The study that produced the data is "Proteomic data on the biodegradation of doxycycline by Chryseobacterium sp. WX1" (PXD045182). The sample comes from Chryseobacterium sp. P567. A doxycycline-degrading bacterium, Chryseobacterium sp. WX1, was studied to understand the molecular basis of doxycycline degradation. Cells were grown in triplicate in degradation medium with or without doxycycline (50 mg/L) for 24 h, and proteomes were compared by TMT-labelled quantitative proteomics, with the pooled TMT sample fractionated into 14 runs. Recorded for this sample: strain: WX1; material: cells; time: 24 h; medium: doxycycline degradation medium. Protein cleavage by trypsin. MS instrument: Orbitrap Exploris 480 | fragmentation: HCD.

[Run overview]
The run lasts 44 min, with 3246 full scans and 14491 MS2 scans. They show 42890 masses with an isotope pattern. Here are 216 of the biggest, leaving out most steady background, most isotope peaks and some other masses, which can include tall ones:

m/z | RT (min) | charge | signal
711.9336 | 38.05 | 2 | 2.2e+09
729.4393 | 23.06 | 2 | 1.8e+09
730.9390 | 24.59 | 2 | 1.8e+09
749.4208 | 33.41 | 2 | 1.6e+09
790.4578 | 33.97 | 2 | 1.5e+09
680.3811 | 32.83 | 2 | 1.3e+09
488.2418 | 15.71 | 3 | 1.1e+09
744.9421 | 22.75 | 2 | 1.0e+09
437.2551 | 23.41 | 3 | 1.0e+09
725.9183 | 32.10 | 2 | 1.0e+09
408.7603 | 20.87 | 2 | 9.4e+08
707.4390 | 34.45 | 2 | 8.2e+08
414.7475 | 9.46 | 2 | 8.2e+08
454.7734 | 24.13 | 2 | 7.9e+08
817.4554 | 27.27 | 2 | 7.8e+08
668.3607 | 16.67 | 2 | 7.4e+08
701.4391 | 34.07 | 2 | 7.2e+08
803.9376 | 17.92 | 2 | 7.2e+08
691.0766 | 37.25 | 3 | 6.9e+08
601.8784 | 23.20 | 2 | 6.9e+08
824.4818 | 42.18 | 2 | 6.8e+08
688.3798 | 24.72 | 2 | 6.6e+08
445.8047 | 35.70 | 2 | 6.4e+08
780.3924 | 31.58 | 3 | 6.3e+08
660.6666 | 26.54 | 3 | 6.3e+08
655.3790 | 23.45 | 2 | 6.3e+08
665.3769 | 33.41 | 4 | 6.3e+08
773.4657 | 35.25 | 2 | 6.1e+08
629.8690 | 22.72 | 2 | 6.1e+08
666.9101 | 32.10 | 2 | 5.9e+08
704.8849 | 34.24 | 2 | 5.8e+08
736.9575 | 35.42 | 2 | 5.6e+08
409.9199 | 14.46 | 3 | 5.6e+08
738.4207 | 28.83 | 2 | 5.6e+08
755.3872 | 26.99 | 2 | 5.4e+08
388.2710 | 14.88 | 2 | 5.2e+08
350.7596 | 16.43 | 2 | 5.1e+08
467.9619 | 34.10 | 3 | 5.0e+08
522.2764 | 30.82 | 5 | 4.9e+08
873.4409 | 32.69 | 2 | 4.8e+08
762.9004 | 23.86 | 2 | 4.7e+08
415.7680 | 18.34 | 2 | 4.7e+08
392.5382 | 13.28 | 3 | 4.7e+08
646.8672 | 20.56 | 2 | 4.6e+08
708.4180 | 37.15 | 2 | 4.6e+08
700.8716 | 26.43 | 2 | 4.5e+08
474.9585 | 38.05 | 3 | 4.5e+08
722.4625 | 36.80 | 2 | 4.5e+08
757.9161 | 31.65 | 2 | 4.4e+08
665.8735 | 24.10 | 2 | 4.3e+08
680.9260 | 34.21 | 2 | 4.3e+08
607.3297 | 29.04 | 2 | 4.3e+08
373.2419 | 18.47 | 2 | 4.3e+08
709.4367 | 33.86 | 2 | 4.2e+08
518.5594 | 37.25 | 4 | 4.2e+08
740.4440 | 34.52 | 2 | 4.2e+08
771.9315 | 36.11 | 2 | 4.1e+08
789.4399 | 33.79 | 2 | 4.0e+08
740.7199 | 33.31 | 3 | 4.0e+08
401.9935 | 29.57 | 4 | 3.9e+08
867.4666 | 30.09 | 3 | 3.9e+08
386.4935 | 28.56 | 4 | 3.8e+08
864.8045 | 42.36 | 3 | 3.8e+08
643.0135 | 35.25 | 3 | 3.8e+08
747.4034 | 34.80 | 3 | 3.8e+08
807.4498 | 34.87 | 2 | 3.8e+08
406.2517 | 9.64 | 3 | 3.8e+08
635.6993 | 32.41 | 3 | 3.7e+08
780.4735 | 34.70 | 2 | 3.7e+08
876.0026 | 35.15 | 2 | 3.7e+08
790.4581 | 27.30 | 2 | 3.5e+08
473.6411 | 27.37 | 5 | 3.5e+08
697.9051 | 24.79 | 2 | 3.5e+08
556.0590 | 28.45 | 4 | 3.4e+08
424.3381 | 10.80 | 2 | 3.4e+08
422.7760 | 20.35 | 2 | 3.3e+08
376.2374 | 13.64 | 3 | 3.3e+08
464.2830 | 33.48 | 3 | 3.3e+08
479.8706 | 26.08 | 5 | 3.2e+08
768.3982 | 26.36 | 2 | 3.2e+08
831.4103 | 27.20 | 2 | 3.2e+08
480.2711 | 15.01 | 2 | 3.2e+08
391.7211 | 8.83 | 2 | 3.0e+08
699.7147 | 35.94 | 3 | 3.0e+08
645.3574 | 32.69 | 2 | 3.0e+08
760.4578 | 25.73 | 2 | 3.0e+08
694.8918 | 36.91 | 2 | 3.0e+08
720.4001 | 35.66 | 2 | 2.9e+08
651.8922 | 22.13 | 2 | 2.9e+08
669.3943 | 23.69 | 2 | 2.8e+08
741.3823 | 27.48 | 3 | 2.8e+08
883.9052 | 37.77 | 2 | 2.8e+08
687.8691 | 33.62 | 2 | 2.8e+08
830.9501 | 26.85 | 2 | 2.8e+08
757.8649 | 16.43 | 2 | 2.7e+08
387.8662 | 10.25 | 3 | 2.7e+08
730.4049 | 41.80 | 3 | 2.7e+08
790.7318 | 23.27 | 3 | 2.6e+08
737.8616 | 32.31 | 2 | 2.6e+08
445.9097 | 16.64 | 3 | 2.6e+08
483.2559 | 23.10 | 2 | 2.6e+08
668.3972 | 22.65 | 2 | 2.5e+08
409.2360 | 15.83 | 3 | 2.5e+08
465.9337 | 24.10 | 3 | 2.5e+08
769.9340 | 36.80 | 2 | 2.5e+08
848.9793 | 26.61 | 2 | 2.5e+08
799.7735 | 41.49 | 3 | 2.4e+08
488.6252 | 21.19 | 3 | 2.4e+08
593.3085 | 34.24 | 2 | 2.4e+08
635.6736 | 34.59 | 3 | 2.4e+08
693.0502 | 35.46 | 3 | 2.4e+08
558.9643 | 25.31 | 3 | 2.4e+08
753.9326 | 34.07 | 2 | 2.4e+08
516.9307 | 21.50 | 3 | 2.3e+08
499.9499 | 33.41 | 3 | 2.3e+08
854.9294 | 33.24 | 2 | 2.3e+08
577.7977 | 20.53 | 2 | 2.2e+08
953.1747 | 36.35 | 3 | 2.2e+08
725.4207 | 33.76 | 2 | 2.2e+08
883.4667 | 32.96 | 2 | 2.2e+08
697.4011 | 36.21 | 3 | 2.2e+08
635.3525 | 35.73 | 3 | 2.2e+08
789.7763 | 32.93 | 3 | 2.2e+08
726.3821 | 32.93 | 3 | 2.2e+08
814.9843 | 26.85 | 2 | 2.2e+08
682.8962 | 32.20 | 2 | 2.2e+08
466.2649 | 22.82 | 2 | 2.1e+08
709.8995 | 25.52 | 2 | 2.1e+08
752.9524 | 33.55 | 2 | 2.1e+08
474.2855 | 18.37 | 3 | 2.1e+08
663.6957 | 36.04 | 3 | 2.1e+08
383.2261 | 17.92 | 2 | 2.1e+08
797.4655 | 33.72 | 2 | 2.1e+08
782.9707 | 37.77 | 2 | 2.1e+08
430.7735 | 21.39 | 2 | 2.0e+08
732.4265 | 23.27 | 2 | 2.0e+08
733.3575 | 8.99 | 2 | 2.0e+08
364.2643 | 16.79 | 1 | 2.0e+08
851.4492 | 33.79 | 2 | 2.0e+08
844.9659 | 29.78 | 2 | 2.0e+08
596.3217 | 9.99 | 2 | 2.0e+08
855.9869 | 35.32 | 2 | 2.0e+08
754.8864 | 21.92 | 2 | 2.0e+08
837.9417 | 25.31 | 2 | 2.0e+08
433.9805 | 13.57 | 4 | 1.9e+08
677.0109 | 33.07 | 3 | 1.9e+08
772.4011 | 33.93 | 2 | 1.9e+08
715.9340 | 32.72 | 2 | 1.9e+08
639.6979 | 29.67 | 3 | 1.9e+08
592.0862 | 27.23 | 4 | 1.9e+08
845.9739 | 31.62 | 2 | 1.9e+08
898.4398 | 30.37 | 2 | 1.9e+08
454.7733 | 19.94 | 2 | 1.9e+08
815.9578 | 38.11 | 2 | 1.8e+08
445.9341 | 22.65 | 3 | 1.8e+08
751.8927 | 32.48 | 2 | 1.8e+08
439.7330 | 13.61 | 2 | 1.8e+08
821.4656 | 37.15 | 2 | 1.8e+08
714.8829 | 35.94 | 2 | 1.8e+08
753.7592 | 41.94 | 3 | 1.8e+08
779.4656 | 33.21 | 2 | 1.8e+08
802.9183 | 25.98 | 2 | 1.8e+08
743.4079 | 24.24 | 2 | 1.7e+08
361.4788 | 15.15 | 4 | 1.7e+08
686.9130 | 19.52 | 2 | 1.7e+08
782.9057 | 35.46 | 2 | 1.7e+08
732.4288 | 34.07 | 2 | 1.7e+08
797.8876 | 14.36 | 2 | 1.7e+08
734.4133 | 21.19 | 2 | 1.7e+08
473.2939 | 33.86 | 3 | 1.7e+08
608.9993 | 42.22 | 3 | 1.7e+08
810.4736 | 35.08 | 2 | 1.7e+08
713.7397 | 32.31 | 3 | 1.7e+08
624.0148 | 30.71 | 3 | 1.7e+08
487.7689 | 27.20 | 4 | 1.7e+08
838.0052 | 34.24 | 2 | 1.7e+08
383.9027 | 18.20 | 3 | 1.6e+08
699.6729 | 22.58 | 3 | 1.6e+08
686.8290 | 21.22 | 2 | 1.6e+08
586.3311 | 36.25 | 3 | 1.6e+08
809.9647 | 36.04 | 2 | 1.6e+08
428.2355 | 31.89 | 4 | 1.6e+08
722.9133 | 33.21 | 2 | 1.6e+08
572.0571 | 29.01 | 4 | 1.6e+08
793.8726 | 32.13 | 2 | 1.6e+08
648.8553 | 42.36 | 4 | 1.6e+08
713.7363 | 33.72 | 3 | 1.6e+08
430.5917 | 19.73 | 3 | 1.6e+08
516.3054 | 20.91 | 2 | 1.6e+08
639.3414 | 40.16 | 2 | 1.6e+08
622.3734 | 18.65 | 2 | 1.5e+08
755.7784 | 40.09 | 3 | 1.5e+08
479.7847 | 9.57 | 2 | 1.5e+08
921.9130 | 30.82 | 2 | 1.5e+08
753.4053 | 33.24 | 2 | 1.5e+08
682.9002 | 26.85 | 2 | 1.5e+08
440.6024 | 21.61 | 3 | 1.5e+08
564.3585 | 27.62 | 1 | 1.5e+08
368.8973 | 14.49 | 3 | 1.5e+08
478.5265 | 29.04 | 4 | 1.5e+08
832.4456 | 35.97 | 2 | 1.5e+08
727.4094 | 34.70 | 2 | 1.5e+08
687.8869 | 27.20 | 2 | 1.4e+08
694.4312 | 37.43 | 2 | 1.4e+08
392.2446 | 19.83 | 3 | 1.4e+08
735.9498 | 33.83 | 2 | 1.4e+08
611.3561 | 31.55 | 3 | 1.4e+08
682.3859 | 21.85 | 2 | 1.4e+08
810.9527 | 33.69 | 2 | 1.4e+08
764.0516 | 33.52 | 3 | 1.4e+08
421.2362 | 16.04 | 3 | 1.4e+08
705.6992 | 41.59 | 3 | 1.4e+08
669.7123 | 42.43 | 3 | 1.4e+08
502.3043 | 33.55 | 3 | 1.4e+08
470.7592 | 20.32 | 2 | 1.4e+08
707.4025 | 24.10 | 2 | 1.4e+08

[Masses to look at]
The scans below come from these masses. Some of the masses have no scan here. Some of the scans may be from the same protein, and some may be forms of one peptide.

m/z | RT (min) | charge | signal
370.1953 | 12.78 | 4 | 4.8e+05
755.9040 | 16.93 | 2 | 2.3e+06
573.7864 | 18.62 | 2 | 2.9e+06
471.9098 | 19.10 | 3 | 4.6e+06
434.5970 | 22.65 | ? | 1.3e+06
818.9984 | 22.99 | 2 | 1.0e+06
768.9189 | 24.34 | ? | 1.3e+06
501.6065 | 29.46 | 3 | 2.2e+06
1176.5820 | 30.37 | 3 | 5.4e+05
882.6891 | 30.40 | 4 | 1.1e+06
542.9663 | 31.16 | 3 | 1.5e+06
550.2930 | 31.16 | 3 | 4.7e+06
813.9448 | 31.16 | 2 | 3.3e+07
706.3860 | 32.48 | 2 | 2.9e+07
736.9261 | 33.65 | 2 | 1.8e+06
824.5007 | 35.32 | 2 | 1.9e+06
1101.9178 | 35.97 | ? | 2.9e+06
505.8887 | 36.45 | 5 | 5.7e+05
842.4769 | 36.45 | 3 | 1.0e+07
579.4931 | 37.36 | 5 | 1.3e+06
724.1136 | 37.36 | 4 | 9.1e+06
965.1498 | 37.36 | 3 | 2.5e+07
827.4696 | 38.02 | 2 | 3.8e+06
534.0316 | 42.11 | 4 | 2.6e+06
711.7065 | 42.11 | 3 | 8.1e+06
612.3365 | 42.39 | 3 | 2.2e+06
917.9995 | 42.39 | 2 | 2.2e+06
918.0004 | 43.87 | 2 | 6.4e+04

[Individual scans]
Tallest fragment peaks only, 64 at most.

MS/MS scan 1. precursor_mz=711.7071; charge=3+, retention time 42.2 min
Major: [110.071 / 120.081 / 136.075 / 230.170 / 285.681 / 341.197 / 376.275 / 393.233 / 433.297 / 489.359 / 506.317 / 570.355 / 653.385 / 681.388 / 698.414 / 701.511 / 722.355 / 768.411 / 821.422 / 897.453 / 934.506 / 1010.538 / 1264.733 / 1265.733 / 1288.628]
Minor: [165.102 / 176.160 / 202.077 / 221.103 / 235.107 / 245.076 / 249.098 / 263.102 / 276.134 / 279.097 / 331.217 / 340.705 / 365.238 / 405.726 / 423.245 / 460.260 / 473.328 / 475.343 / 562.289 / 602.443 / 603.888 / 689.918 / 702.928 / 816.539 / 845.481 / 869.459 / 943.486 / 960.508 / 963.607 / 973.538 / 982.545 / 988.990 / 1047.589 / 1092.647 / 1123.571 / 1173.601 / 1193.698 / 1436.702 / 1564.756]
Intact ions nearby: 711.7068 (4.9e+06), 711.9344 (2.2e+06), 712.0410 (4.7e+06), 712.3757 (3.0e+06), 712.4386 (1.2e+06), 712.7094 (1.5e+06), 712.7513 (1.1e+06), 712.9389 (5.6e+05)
Fragment matches: 376.275 = y1, 433.297 = y2, 570.355 = y3, 285.681 = y3^2+, 698.414 = y4, 845.481 = y5, 423.245 = y5^2+, 960.508 = y6, 1123.571 = y7, 562.289 = y7^2+, 393.233 = b1, 506.317 = b2, 653.385 = b3, 768.411 = b4, 897.453 = b5, 1010.538 = b6, 1173.601 = b7, 1288.628 = b8, 681.388 = y4-NH3, 341.197 = y4-NH3^2+, 943.486 = y6-NH3, 365.238 = a1, 869.459 = a5, 982.545 = a6, 235.107 = int(FD-CO), 245.076 = int(DE), 263.102 = int(FD), 276.134 = int(FQ), 279.097 = int(YD), 110.071 = H immonium, 120.081 = F immonium, 136.075 = Y immonium, 230.170 = tag ion
Candidates:
1) (+229.16)-YIFDELYDFQHGK(+229.16), high, 99%
Probable second peptide in the scan: (+229.16)-TEFDVILK(+229.16) [z=2] - 460.260 = b2, 489.359 = y2, 602.443 = y3, 701.511 = y4, 722.355 = b4, 816.539 = y5, 821.422 = b5, 934.506 = b6, 963.607 = y6, 1047.589 = b7, 1092.647 = y7

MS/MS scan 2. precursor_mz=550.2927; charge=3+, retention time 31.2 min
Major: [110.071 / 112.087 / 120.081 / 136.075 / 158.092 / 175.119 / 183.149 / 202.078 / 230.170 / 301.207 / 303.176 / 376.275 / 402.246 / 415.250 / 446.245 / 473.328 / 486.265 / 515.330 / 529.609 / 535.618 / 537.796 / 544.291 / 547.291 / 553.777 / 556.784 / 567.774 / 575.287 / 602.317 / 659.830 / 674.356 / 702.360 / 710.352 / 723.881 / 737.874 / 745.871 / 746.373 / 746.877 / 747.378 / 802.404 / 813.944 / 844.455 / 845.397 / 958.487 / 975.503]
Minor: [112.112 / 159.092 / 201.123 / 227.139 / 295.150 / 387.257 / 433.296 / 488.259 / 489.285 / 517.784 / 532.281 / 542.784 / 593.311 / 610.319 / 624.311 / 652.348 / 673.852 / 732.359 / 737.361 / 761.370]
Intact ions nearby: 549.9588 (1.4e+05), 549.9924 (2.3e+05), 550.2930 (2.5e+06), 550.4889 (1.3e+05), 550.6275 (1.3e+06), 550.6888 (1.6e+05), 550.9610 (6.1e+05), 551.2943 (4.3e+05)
Fragment matches: none
Candidates: no peptide assigned

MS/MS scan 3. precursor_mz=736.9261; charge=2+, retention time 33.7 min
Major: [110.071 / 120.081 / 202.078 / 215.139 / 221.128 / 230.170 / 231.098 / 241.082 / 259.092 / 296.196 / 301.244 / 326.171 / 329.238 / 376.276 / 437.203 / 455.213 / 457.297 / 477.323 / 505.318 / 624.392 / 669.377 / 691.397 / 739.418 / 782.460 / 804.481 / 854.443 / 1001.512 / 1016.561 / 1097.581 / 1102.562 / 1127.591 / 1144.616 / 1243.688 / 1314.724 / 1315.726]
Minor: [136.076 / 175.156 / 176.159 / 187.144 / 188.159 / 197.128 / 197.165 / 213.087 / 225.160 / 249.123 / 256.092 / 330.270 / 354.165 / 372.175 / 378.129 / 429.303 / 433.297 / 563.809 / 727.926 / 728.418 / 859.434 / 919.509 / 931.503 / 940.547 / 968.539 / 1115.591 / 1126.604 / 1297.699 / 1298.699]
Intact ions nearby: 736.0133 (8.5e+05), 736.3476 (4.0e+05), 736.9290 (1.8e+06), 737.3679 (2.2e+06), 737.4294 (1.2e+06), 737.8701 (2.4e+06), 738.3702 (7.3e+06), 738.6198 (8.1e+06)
Fragment matches: 376.276 = y1, 505.318 = y2, 691.397 = y3, 804.481 = y4, 919.509 = y5, 1016.561 = y6, 1144.616 = y7, 329.238 = b1, 457.297 = b2, 669.377 = b4, 782.460 = b5, 968.539 = b6, 1097.581 = b7, 1126.604 = y7-H2O, 1127.591 = y7-NH3, 563.809 = y7-H2O^2+, 301.244 = a1, 429.303 = a2, 940.547 = a6, 727.926 = p-H2O^2+, 728.418 = p-NH3^2+, 213.087 = int(PD), 326.171 = int(PDL), 230.170 = tag ion
Candidates:
1) (+229.16)-VQPDLWEK(+229.16), high, 99%

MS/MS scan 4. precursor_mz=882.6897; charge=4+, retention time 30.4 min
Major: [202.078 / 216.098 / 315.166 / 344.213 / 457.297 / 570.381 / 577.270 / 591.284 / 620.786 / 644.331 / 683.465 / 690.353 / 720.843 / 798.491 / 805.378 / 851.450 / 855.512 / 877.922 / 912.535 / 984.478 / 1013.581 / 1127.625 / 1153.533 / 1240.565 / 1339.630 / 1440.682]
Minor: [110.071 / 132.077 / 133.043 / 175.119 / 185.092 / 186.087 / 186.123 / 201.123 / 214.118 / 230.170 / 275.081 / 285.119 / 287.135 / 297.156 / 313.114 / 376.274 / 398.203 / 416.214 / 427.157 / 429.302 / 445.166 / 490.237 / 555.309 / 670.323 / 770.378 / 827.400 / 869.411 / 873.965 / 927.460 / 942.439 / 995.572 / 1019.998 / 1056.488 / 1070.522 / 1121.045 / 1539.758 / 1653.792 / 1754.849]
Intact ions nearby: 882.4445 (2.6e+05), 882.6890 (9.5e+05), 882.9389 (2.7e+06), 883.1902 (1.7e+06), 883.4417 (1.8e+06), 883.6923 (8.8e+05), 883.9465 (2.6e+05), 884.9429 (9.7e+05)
Fragment matches: 175.119 = y1, 490.237 = y4, 591.284 = y5, 690.353 = y6, 805.378 = y7, 942.439 = y8, 1056.488 = y9, 1153.533 = y10, 577.270 = y10^2+, 1240.565 = y11, 620.786 = y11^2+, 1339.630 = y12, 670.323 = y12^2+, 1440.682 = y13, 720.843 = y13^2+, 1539.758 = y14, 770.378 = y14^2+, 1653.792 = y15, 827.400 = y15^2+, 1754.849 = y16, 877.922 = y16^2+, 927.460 = y17^2+, 984.478 = y18^2+, 1019.998 = y19^2+, 1070.522 = y20^2+, 1121.045 = y21^2+, 344.213 = b1, 457.297 = b2, 570.381 = b3, 683.465 = b4, 798.491 = b5, 855.512 = b6, 912.535 = b7, 1013.581 = b8, 1127.625 = b9, 869.411 = y16-NH3^2+, 995.572 = b8-H2O, 429.302 = a2, 185.092 = int(SP), 186.087 = int(AN), 186.123 = int(NV-CO), 201.123 = int(VT), 214.118 = int(NV), 216.098 = int(TN), 275.081 = int(NC(+57.02)), 287.135 = int(TAN), 297.156 = int(NVT-H2O), 315.166 = int(NVT), 398.203 = int(VSPN), 416.214 = int(TNVT), 110.071 = H immonium, 133.043 = C(cam) immonium, 230.170 = tag ion
Candidates:
1) (+229.16)-NILIN(+0.98)GGTNC(+57.02)TTANVTNVTVSPNHDVTNSNR, high, 99%

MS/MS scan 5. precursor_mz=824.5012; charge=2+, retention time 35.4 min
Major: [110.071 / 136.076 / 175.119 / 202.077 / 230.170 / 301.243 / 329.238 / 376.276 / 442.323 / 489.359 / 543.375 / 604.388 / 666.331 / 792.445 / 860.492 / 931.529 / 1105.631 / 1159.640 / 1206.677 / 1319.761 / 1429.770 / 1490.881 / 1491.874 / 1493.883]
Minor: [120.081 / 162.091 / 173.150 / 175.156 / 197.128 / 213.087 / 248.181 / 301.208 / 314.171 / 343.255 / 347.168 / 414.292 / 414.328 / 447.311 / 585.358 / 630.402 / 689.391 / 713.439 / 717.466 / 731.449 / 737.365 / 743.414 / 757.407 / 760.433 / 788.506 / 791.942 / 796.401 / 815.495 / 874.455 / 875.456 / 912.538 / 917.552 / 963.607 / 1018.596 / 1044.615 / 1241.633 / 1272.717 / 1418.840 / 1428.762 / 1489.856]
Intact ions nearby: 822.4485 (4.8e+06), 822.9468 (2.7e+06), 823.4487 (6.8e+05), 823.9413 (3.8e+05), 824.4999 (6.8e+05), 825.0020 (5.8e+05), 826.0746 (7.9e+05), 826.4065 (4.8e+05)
Fragment matches: 376.276 = y1, 489.359 = y2, 604.388 = y3, 717.466 = y4, 788.506 = y5, 917.552 = y6, 1018.596 = y7, 1105.631 = y8, 1206.677 = y9, 1319.761 = y10, 329.238 = b1, 442.323 = b2, 543.375 = b3, 630.402 = b4, 731.449 = b5, 860.492 = b6, 931.529 = b7, 1044.615 = b8, 1159.640 = b9, 1272.717 = b10, 713.439 = b5-H2O, 301.243 = a1, 414.328 = a2, 815.495 = p-H2O^2+, 314.171 = int(EAL), 230.170 = tag ion
Candidates:
1) (+229.16)-VITSTEALN(+0.98)LK(+229.16), high, 99%

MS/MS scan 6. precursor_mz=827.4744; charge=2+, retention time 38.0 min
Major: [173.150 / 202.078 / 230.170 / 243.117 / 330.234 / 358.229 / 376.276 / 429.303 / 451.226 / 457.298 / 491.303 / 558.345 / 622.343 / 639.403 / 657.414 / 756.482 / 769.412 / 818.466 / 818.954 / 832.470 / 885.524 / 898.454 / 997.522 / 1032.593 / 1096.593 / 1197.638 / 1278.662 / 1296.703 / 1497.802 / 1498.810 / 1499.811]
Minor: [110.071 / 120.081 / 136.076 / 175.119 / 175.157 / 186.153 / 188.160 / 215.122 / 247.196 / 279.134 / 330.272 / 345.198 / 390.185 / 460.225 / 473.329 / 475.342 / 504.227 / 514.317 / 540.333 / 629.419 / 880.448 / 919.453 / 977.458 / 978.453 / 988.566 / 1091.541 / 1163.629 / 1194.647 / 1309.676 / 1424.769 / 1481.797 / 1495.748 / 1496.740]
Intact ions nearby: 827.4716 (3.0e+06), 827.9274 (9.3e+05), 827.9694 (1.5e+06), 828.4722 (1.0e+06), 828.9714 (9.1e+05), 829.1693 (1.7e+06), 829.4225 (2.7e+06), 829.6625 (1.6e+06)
Fragment matches: 376.276 = y1, 491.303 = y2, 622.343 = y3, 769.412 = y4, 898.454 = y5, 997.522 = y6, 1096.593 = y7, 1197.638 = y8, 1296.703 = y9, 358.229 = b1, 457.298 = b2, 558.345 = b3, 657.414 = b4, 756.482 = b5, 885.524 = b6, 1032.593 = b7, 1163.629 = b8, 1278.662 = b9, 880.448 = y5-H2O, 540.333 = b3-H2O, 639.403 = b4-H2O, 330.234 = a1, 429.303 = a2, 629.419 = a4, 818.466 = p-H2O^2+, 818.954 = p-NH3^2+, 120.081 = F immonium, 230.170 = tag ion
Candidates:
1) (+229.16)-QVTVVEFMDK(+229.16), fairly high, 90%

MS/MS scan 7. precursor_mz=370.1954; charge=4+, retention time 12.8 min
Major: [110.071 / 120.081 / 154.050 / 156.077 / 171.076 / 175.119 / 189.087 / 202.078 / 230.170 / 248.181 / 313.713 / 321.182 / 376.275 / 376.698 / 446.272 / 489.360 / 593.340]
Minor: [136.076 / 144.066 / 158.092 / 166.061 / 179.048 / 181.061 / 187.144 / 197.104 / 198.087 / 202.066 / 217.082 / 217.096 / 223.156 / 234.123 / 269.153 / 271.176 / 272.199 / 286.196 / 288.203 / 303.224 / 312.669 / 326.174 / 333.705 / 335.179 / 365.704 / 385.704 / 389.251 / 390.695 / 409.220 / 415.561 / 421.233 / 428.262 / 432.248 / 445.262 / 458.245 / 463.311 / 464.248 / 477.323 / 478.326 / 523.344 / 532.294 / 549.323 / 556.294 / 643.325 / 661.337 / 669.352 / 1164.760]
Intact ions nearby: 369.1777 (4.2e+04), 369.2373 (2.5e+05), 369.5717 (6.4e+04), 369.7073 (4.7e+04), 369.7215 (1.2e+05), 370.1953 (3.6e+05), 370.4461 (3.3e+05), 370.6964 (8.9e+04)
Fragment matches: 175.119 = y1, 288.203 = y2, 389.251 = y3, 446.272 = y4, 593.340 = y5, 365.704 = y6^2+, 409.220 = y7^2+, 661.337 = b4, 158.092 = y1-NH3, 271.176 = y2-NH3, 428.262 = y4-H2O, 643.325 = b4-H2O, 532.294 = a3, 110.071 = H immonium, 120.081 = F immonium, 230.170 = tag ion
Candidates:
1) (+229.16)-SENTSHFGTIR, high, 99%

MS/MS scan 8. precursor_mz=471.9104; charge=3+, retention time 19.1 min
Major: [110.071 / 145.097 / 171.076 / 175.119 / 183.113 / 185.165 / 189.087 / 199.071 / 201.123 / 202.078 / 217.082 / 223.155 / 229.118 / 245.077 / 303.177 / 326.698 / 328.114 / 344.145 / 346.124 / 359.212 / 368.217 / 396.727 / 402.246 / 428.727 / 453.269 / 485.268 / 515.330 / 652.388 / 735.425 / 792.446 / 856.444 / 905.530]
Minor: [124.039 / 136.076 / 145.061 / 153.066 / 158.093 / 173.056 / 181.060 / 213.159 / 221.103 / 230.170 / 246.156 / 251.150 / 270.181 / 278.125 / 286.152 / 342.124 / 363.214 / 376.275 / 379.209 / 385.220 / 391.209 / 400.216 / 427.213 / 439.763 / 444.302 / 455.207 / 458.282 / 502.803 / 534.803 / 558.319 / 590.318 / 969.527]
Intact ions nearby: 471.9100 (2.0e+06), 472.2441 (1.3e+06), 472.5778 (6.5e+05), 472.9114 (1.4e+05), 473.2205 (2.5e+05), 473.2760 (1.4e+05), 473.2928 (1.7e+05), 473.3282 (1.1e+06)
Fragment matches: 175.119 = y1, 246.156 = y2, 303.177 = y3, 402.246 = y4, 515.330 = y5, 652.388 = y6, 326.698 = y6^2+, 400.216 = y7^2+, 856.444 = y8, 428.727 = y8^2+, 969.527 = y9, 485.268 = y9^2+, 534.803 = y10^2+, 217.082 = b2, 346.124 = b3, 158.093 = y1-NH3, 286.152 = y3-NH3, 385.220 = y4-NH3, 735.425 = y7-CH4SO, 368.217 = y7-CH4SO^2+, 792.446 = y8-CH4SO, 396.727 = y8-CH4SO^2+, 905.530 = y9-CH4SO, 453.269 = y9-CH4SO^2+, 502.803 = y10-CH4SO^2+, 590.318 = y11-H2O^2+, 199.071 = b2-H2O, 328.114 = b3-H2O, 189.087 = a2, 185.165 = int(VL-CO), 201.123 = int(EV-CO), 213.159 = int(VL), 223.155 = int(HI-CO), 229.118 = int(EV), 245.077 = int(DE), 251.150 = int(HI), 270.181 = int(VLG), 342.124 = int(GM(+15.99)H), 344.145 = int(DEV), 455.207 = int(LGM(+15.99)H), 110.071 = H immonium
Candidates:
1) TDEVLGM(+15.99)HIVGAR, high, 99%

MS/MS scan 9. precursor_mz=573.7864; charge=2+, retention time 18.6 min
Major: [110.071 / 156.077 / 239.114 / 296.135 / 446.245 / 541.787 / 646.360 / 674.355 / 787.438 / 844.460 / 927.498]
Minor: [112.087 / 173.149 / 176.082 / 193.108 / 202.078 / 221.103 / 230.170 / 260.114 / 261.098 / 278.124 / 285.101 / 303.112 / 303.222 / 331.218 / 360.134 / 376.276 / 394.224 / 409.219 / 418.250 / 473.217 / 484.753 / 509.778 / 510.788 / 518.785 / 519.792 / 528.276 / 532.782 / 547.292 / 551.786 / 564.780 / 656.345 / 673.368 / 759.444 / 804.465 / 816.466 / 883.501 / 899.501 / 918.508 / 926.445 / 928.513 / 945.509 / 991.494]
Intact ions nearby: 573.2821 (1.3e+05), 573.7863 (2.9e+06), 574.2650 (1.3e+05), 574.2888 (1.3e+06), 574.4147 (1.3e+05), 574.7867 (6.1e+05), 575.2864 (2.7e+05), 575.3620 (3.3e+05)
Fragment matches: 156.077 = y1, 303.112 = y2, 360.134 = y3, 473.217 = y4, 331.218 = b1, 446.245 = b2, 674.355 = b4, 787.438 = b5, 844.460 = b6, 991.494 = b7, 239.114 = y2-CH4SO, 285.101 = y2-H2O, 296.135 = y3-CH4SO, 409.219 = y4-CH4SO, 656.345 = b4-H2O, 927.498 = b7-CH4SO, 303.222 = a1, 418.250 = a2, 547.292 = a3, 646.360 = a4, 759.444 = a5, 816.466 = a6, 541.787 = p-CH4SO^2+, 564.780 = p-H2O^2+, 110.071 = H immonium, 230.170 = tag ion
Candidates:
1) (+229.16)-TDEVLGM(+15.99)H, high, 99%

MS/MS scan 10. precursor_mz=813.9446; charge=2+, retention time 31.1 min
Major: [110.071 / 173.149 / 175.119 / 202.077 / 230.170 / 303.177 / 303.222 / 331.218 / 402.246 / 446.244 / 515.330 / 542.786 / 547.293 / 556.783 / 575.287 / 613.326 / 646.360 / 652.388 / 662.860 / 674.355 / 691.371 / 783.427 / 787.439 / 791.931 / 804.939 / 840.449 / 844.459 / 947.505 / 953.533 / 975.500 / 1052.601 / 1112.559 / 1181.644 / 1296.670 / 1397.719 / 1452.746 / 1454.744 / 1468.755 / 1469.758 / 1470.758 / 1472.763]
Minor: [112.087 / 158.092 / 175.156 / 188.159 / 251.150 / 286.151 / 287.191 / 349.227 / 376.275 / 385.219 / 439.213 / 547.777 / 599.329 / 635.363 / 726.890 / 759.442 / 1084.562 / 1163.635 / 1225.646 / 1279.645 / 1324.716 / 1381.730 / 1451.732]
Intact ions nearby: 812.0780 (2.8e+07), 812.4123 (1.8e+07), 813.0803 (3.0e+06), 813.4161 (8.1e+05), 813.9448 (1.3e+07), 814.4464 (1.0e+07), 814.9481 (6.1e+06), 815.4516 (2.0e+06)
Against scan 8, the neutral mass is about 213.17 Da heavier. Recurring here: scan 8's y1, y3, y4, y5 and y6.
Fragment matches: 175.119 = y1, 303.177 = y3, 402.246 = y4, 515.330 = y5, 652.388 = y6, 783.427 = y7, 840.449 = y8, 953.533 = y9, 1052.601 = y10, 1181.644 = y11, 1296.670 = y12, 331.218 = b1, 446.244 = b2, 575.287 = b3, 674.355 = b4, 787.439 = b5, 844.459 = b6, 975.500 = b7, 1112.559 = b8, 556.783 = b8^2+, 1225.646 = b9, 613.326 = b9^2+, 1324.716 = b10, 662.860 = b10^2+, 1381.730 = b11, 691.371 = b11^2+, 726.890 = b12^2+, 158.092 = y1-NH3, 286.151 = y3-NH3, 385.219 = y4-NH3, 635.363 = y6-NH3, 1163.635 = y11-H2O, 1279.645 = y12-NH3, 547.777 = b8-H2O^2+, 303.222 = a1, 547.293 = a3, 646.360 = a4, 759.442 = a5, 947.505 = a7, 1084.562 = a8, 804.939 = p-H2O^2+, 251.150 = int(HI), 439.213 = int(LGMH), 110.071 = H immonium, 112.087 = R-NH3 immonium, 230.170 = tag ion
Candidates:
1) (+229.16)-TDEVLGMHIVGAR, high, 99%

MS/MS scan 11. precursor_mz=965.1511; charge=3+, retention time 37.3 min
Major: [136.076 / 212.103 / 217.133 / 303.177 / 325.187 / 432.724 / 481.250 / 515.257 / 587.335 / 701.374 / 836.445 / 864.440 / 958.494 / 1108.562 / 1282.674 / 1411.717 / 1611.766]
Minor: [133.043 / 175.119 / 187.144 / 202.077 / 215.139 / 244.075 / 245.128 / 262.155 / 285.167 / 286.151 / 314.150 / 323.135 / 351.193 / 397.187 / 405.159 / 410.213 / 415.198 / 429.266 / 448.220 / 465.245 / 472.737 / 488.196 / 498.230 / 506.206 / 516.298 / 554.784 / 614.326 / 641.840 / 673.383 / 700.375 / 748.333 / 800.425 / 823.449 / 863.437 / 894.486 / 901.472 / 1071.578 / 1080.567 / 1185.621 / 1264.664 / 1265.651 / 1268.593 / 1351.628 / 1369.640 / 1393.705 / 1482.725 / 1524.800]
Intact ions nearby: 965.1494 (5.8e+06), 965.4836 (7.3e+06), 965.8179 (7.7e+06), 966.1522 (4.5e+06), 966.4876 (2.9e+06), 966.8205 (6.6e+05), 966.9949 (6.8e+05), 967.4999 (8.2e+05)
Fragment matches: 175.119 = y1, 303.177 = y2, 515.257 = y4, 614.326 = y5, 800.425 = y7, 901.472 = y8, 958.494 = y9, 1071.578 = y10, 1185.621 = y11, 1282.674 = y12, 641.840 = y12^2+, 1411.717 = y13, 1524.800 = y14, 429.266 = b2, 516.298 = b3, 587.335 = b4, 701.374 = b5, 864.440 = b6, 1108.562 = b8, 1268.593 = b9, 1369.640 = b10, 1482.725 = b11, 1611.766 = b12, 285.167 = y2-H2O, 286.151 = y2-NH3, 498.230 = y4-NH3, 1264.664 = y12-H2O, 1265.651 = y12-NH3, 1393.705 = y13-H2O, 1351.628 = b10-H2O, 673.383 = a5, 836.445 = a6, 1080.567 = a8, 187.144 = int(TI-CO), 212.103 = int(PN), 215.139 = int(TI), 217.133 = int(PF-CO), 245.128 = int(PF), 325.187 = int(PNL), 405.159 = int(PFC(+57.02)), 506.206 = int(PFC(+57.02)T), 748.333 = int(PFC(+57.02)TIE), 133.043 = C(cam) immonium, 136.076 = Y immonium
Candidates:
1) (+229.16)-AQSANYPFC(+57.02)TIEPNLGTVSVPDQR, high, 99%

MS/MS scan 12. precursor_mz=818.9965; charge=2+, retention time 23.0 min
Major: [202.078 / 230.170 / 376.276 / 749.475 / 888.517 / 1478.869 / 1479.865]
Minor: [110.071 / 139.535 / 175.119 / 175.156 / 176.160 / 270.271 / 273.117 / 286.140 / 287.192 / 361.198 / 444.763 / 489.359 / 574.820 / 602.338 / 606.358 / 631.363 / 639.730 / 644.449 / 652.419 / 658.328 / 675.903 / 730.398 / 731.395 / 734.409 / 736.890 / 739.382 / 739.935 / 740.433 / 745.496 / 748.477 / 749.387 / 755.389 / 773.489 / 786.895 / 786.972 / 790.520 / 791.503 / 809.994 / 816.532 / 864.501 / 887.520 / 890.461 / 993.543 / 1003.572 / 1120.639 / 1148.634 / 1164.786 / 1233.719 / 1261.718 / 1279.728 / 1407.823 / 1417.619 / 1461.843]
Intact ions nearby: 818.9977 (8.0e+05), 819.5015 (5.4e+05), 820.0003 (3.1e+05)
Fragment matches: 376.276 = y1, 489.359 = y2, 652.419 = y3, 749.475 = y4, 864.501 = y5, 993.543 = y6, 675.903 = y7^2+, 287.192 = b1, 644.449 = b2, 773.489 = b3, 888.517 = b4, 444.763 = b4^2+, 1148.634 = b6, 574.820 = b6^2+, 1261.718 = b7, 631.363 = b7^2+, 745.496 = a3, 1120.639 = a6, 1233.719 = a7, 809.994 = p-H2O^2+, 602.338 = int(K(+229.16)ED), 230.170 = tag ion
Candidates:
1) (+229.16)-GK(+229.16)EDPYLK(+229.16), high, 99%

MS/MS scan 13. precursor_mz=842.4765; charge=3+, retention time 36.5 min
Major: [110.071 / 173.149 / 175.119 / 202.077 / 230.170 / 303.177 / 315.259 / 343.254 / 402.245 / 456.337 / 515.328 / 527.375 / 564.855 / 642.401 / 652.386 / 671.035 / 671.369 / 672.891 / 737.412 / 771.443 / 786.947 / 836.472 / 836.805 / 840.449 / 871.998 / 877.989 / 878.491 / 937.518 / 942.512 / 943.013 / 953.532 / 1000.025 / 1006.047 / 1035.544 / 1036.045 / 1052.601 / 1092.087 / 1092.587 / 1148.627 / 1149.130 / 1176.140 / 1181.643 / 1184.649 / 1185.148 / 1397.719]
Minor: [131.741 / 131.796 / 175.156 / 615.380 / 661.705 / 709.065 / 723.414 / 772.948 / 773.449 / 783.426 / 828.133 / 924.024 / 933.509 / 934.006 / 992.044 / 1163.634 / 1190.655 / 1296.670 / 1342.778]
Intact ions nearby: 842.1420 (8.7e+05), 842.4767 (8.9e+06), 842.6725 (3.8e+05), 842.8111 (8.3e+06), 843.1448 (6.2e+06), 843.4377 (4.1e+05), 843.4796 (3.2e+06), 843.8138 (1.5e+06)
Compared with scan 10, this peptide measures about 898.53 Da heavier. Recurring here: that scan's y5, y6, y7, y8, y9, y10, y11 and y12. Shifted by that mass, divided by the ion's charge: scan 10's b8^2+ to 1006.047 (b14^2+ here).
Fragment matches: 175.119 = y1, 303.177 = y3, 402.245 = y4, 515.328 = y5, 652.386 = y6, 783.426 = y7, 840.449 = y8, 953.532 = y9, 1052.601 = y10, 1181.643 = y11, 1296.670 = y12, 1397.719 = y13, 877.989 = y14^2+, 942.512 = y15^2+, 1000.025 = y16^2+, 1035.544 = y17^2+, 1092.087 = y18^2+, 343.254 = b1, 456.337 = b2, 527.375 = b3, 642.401 = b4, 771.443 = b5, 564.855 = b6^2+, 615.380 = b7^2+, 672.891 = b8^2+, 737.412 = b9^2+, 786.947 = b10^2+, 871.998 = b12^2+, 937.518 = b13^2+, 1006.047 = b14^2+, 1163.634 = y11-H2O, 933.509 = y15-H2O^2+, 934.006 = y15-NH3^2+, 315.259 = a1, 836.472 = p-H2O^3+, 836.805 = p-NH3^3+, 110.071 = H immonium, 230.170 = tag ion, 878.491 = y14^2+ 13C, 943.013 = y15^2+ 13C, 1036.045 = y17^2+ 13C, 1092.587 = y18^2+ 13C
Candidates:
1) (+229.16)-IIADEK(+229.16)TDEVLGMHIVGAR, high, 99%

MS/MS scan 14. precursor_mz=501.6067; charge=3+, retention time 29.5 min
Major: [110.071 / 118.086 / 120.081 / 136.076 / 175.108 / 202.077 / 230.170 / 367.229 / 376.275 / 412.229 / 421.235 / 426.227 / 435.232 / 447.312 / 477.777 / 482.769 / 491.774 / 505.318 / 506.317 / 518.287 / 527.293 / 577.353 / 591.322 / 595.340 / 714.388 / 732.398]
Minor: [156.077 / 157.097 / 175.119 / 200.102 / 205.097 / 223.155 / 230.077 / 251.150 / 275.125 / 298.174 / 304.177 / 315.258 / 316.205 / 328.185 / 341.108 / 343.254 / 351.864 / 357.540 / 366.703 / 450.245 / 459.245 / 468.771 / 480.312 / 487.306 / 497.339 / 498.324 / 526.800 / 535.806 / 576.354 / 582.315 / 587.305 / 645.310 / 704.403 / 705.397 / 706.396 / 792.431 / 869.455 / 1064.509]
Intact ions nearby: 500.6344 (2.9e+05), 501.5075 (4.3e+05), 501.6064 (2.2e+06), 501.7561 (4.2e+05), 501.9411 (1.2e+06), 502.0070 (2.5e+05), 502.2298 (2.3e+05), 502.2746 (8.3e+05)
Fragment matches: 118.086 = y1, 175.108 = y2, 367.229 = b1, 480.312 = b2, 595.340 = b3, 298.174 = b3^2+, 732.398 = b4, 366.703 = b4^2+, 869.455 = b5, 435.232 = b5^2+, 491.774 = b6^2+, 527.293 = b7^2+, 591.322 = b8^2+, 157.097 = y2-H2O, 714.388 = b4-H2O, 426.227 = b5-H2O^2+, 482.769 = b6-H2O^2+, 518.287 = b7-H2O^2+, 582.315 = b8-H2O^2+, 704.403 = a4, 200.102 = int(AQ), 205.097 = int(FG), 223.155 = int(HL-CO), 251.150 = int(HL), 275.125 = int(HH), 450.245 = int(HLAQ), 459.245 = int(HHLA), 110.071 = H immonium, 120.081 = F immonium, 230.170 = tag ion
Candidates:
1) (+229.16)-HLN(+0.98)HHLAQFGV, high, 99%

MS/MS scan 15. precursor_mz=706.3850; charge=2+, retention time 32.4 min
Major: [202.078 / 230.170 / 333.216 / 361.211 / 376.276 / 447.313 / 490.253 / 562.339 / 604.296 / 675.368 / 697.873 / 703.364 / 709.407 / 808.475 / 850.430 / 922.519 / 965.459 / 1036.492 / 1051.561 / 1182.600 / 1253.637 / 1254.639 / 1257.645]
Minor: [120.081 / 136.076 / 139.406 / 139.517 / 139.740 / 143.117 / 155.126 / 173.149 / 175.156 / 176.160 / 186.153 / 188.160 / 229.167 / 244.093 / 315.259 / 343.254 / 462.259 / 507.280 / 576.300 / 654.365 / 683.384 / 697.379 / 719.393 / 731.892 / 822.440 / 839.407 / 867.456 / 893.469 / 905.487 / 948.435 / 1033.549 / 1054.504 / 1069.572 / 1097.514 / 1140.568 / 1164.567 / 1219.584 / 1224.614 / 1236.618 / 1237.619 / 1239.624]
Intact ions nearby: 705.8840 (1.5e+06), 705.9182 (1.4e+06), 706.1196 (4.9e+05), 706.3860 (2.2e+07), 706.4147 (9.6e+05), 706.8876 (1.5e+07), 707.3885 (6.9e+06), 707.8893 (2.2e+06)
Fragment matches: 376.276 = y1, 447.313 = y2, 562.339 = y3, 709.407 = y4, 808.475 = y5, 922.519 = y6, 1051.561 = y7, 361.211 = b1, 490.253 = b2, 604.296 = b3, 703.364 = b4, 850.430 = b5, 965.459 = b6, 1036.492 = b7, 905.487 = y6-NH3, 1033.549 = y7-H2O, 948.435 = b6-NH3, 333.216 = a1, 462.259 = a2, 576.300 = a3, 675.368 = a4, 822.440 = a5, 697.379 = p-H2O^2+, 697.873 = p-NH3^2+, 244.093 = int(EN), 120.081 = F immonium, 230.170 = tag ion
Candidates:
1) (+229.16)-MENVFDAK(+229.16), high, 99%

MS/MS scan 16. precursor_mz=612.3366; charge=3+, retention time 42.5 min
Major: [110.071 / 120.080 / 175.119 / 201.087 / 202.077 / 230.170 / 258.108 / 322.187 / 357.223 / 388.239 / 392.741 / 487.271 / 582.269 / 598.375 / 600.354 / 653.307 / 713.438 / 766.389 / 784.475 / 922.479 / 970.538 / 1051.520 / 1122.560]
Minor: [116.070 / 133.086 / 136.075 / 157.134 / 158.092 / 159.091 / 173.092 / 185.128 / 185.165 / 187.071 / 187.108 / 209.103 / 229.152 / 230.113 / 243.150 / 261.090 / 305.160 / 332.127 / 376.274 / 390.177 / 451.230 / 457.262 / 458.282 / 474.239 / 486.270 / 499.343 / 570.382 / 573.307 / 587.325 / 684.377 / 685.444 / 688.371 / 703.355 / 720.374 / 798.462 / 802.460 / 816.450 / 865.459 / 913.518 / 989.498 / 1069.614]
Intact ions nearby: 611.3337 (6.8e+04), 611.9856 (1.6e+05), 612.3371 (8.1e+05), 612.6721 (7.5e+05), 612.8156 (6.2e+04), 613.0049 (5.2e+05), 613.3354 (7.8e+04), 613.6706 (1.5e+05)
Fragment matches: 175.119 = y1, 322.187 = y2, 451.230 = y3, 582.269 = y4, 653.307 = y5, 766.389 = y6, 865.459 = y7, 922.479 = y8, 1051.520 = y9, 1122.560 = y10, 487.271 = b3, 600.354 = b4, 713.438 = b5, 784.475 = b6, 913.518 = b7, 970.538 = b8, 1069.614 = b9, 158.092 = y1-NH3, 305.160 = y2-NH3, 685.444 = a5, 157.134 = int(IA-CO), 173.092 = int(AE-CO), 185.128 = int(IA), 187.071 = int(AD), 201.087 = int(AE), 258.108 = int(AEG), 261.090 = int(ME), 332.127 = int(AME), 120.080 = F immonium, 230.170 = tag ion
Candidates:
1) (+229.16)-AADLIAEGVIAMEFR, high, 99%

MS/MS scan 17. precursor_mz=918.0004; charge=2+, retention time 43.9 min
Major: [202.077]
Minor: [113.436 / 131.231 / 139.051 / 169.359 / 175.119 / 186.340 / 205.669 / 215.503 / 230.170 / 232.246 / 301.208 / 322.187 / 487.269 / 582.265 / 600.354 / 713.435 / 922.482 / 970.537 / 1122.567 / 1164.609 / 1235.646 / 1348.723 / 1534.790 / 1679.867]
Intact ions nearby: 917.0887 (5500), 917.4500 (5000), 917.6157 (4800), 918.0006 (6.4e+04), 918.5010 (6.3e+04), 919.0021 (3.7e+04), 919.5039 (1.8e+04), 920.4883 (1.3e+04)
Same neutral mass as scan 16, in a different charge state. The peaks in common include scan 16's b4, b5, b8, y1, y2, y4, y8 and y10.
Fragment matches: 175.119 = y1, 322.187 = y2, 582.265 = y4, 922.482 = y8, 1122.567 = y10, 1235.646 = y11, 1348.723 = y12, 1534.790 = y14, 301.208 = b1, 487.269 = b3, 600.354 = b4, 713.435 = b5, 970.537 = b8, 230.170 = tag ion
Candidates:
1) (+229.16)-AADLIAEGVIAMEFR, high, 99%

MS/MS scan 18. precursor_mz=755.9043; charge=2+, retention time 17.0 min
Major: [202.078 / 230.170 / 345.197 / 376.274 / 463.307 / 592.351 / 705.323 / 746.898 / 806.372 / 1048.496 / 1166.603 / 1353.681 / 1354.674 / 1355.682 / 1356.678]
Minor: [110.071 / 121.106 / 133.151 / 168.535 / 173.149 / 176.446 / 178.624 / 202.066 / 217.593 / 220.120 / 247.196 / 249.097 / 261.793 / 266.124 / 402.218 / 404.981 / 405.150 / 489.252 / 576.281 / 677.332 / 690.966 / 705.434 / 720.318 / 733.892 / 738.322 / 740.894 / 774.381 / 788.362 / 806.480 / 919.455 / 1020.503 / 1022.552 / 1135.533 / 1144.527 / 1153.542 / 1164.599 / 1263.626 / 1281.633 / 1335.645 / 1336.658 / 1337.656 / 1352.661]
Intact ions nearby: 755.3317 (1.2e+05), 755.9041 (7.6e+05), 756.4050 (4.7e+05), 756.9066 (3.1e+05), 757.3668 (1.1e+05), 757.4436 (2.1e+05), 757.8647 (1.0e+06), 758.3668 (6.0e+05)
Fragment matches: 376.274 = y1, 463.307 = y2, 592.351 = y3, 705.434 = y4, 806.480 = y5, 1022.552 = y7, 1166.603 = y9, 345.197 = b1, 402.218 = b2, 489.252 = b3, 576.281 = b4, 705.323 = b5, 806.372 = b6, 919.455 = b7, 1048.496 = b8, 1135.533 = b9, 788.362 = b6-H2O, 677.332 = a5, 1020.503 = a8, 746.898 = p-H2O^2+, 230.170 = tag ion
Candidates:
1) (+229.16)-DGSSETIESK(+229.16), high, 99%

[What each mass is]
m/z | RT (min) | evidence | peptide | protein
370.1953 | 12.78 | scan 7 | (+229.16)-SENTSHFGTIR | YceI family protein (A0A411DQ44)
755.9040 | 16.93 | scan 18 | (+229.16)-DGSSETIESK(+229.16) | lpdA
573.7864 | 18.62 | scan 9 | (+229.16)-TDEVLGM(+15.99)H | lpdA
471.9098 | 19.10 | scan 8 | TDEVLGM(+15.99)HIVGAR | lpdA
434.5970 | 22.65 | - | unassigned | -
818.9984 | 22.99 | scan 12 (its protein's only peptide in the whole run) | (+229.16)-GK(+229.16)EDPYLK(+229.16) | ATP-binding cassette domain-containing protein (A0A411DR81) (rests on one peptide)
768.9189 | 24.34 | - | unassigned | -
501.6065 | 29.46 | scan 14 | (+229.16)-HLN(+0.98)HHLAQFGV | DUF1569 domain-containing protein (A0A411DII6)
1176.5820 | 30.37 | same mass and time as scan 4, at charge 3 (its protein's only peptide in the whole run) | (+229.16)-NILIN(+0.98)GGTNC(+57.02)TTANVTNVTVSPNHDVTNSNR | Gliding motility-associated C-terminal domain-containing protein (A0A411DLG3) (rests on one peptide)
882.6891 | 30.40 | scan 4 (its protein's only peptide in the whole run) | (+229.16)-NILIN(+0.98)GGTNC(+57.02)TTANVTNVTVSPNHDVTNSNR | Gliding motility-associated C-terminal domain-containing protein (A0A411DLG3) (rests on one peptide)
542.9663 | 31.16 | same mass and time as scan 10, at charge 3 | (+229.16)-TDEVLGMHIVGAR | lpdA
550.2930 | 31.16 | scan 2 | unassigned | -
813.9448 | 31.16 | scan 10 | (+229.16)-TDEVLGMHIVGAR | lpdA
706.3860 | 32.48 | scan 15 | (+229.16)-MENVFDAK(+229.16) | DUF1569 domain-containing protein (A0A411DII6)
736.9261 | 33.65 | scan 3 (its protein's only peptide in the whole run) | (+229.16)-VQPDLWEK(+229.16) | Peptidase (A0AAD0YPQ3) (rests on one peptide)
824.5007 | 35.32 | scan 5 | (+229.16)-VITSTEALN(+0.98)LK(+229.16) | lpdA
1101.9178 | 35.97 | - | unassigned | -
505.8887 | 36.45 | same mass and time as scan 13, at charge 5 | (+229.16)-IIADEK(+229.16)TDEVLGMHIVGAR | lpdA
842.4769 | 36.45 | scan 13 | (+229.16)-IIADEK(+229.16)TDEVLGMHIVGAR | lpdA
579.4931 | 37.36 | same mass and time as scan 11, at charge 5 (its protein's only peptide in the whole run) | (+229.16)-AQSANYPFC(+57.02)TIEPNLGTVSVPDQR | ychF (rests on one peptide)
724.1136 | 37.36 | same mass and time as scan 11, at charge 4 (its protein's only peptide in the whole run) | (+229.16)-AQSANYPFC(+57.02)TIEPNLGTVSVPDQR | ychF (rests on one peptide)
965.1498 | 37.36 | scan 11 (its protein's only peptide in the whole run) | (+229.16)-AQSANYPFC(+57.02)TIEPNLGTVSVPDQR | ychF (rests on one peptide)
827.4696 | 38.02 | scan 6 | (+229.16)-QVTVVEFMDK(+229.16) | lpdA
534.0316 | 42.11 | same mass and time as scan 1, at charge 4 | (+229.16)-YIFDELYDFQHGK(+229.16) | Adenosine kinase (A0A411DMC6)
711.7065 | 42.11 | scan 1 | (+229.16)-YIFDELYDFQHGK(+229.16) | Adenosine kinase (A0A411DMC6)
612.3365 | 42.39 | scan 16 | (+229.16)-AADLIAEGVIAMEFR | lpdA
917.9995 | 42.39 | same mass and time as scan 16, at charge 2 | (+229.16)-AADLIAEGVIAMEFR | lpdA
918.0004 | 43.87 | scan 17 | (+229.16)-AADLIAEGVIAMEFR | lpdA

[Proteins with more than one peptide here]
- Scans 5, 6, 8, 9, 10, 13, 16, 17 and 18: 7 peptides of Dihydrolipoyl dehydrogenase (lpdA, A0A411DQB5, Chryseobacterium indologenes). These scans cover residues 129-138, 161-171, 199-208 and 399-432 of its 467 residues.
- Scans 14 and 15: 2 peptides of DUF1569 domain-containing protein (EU348_02930, A0A411DII6, Chryseobacterium indologenes). These scans cover residues 1-8 and 141-151 of its 151 residues.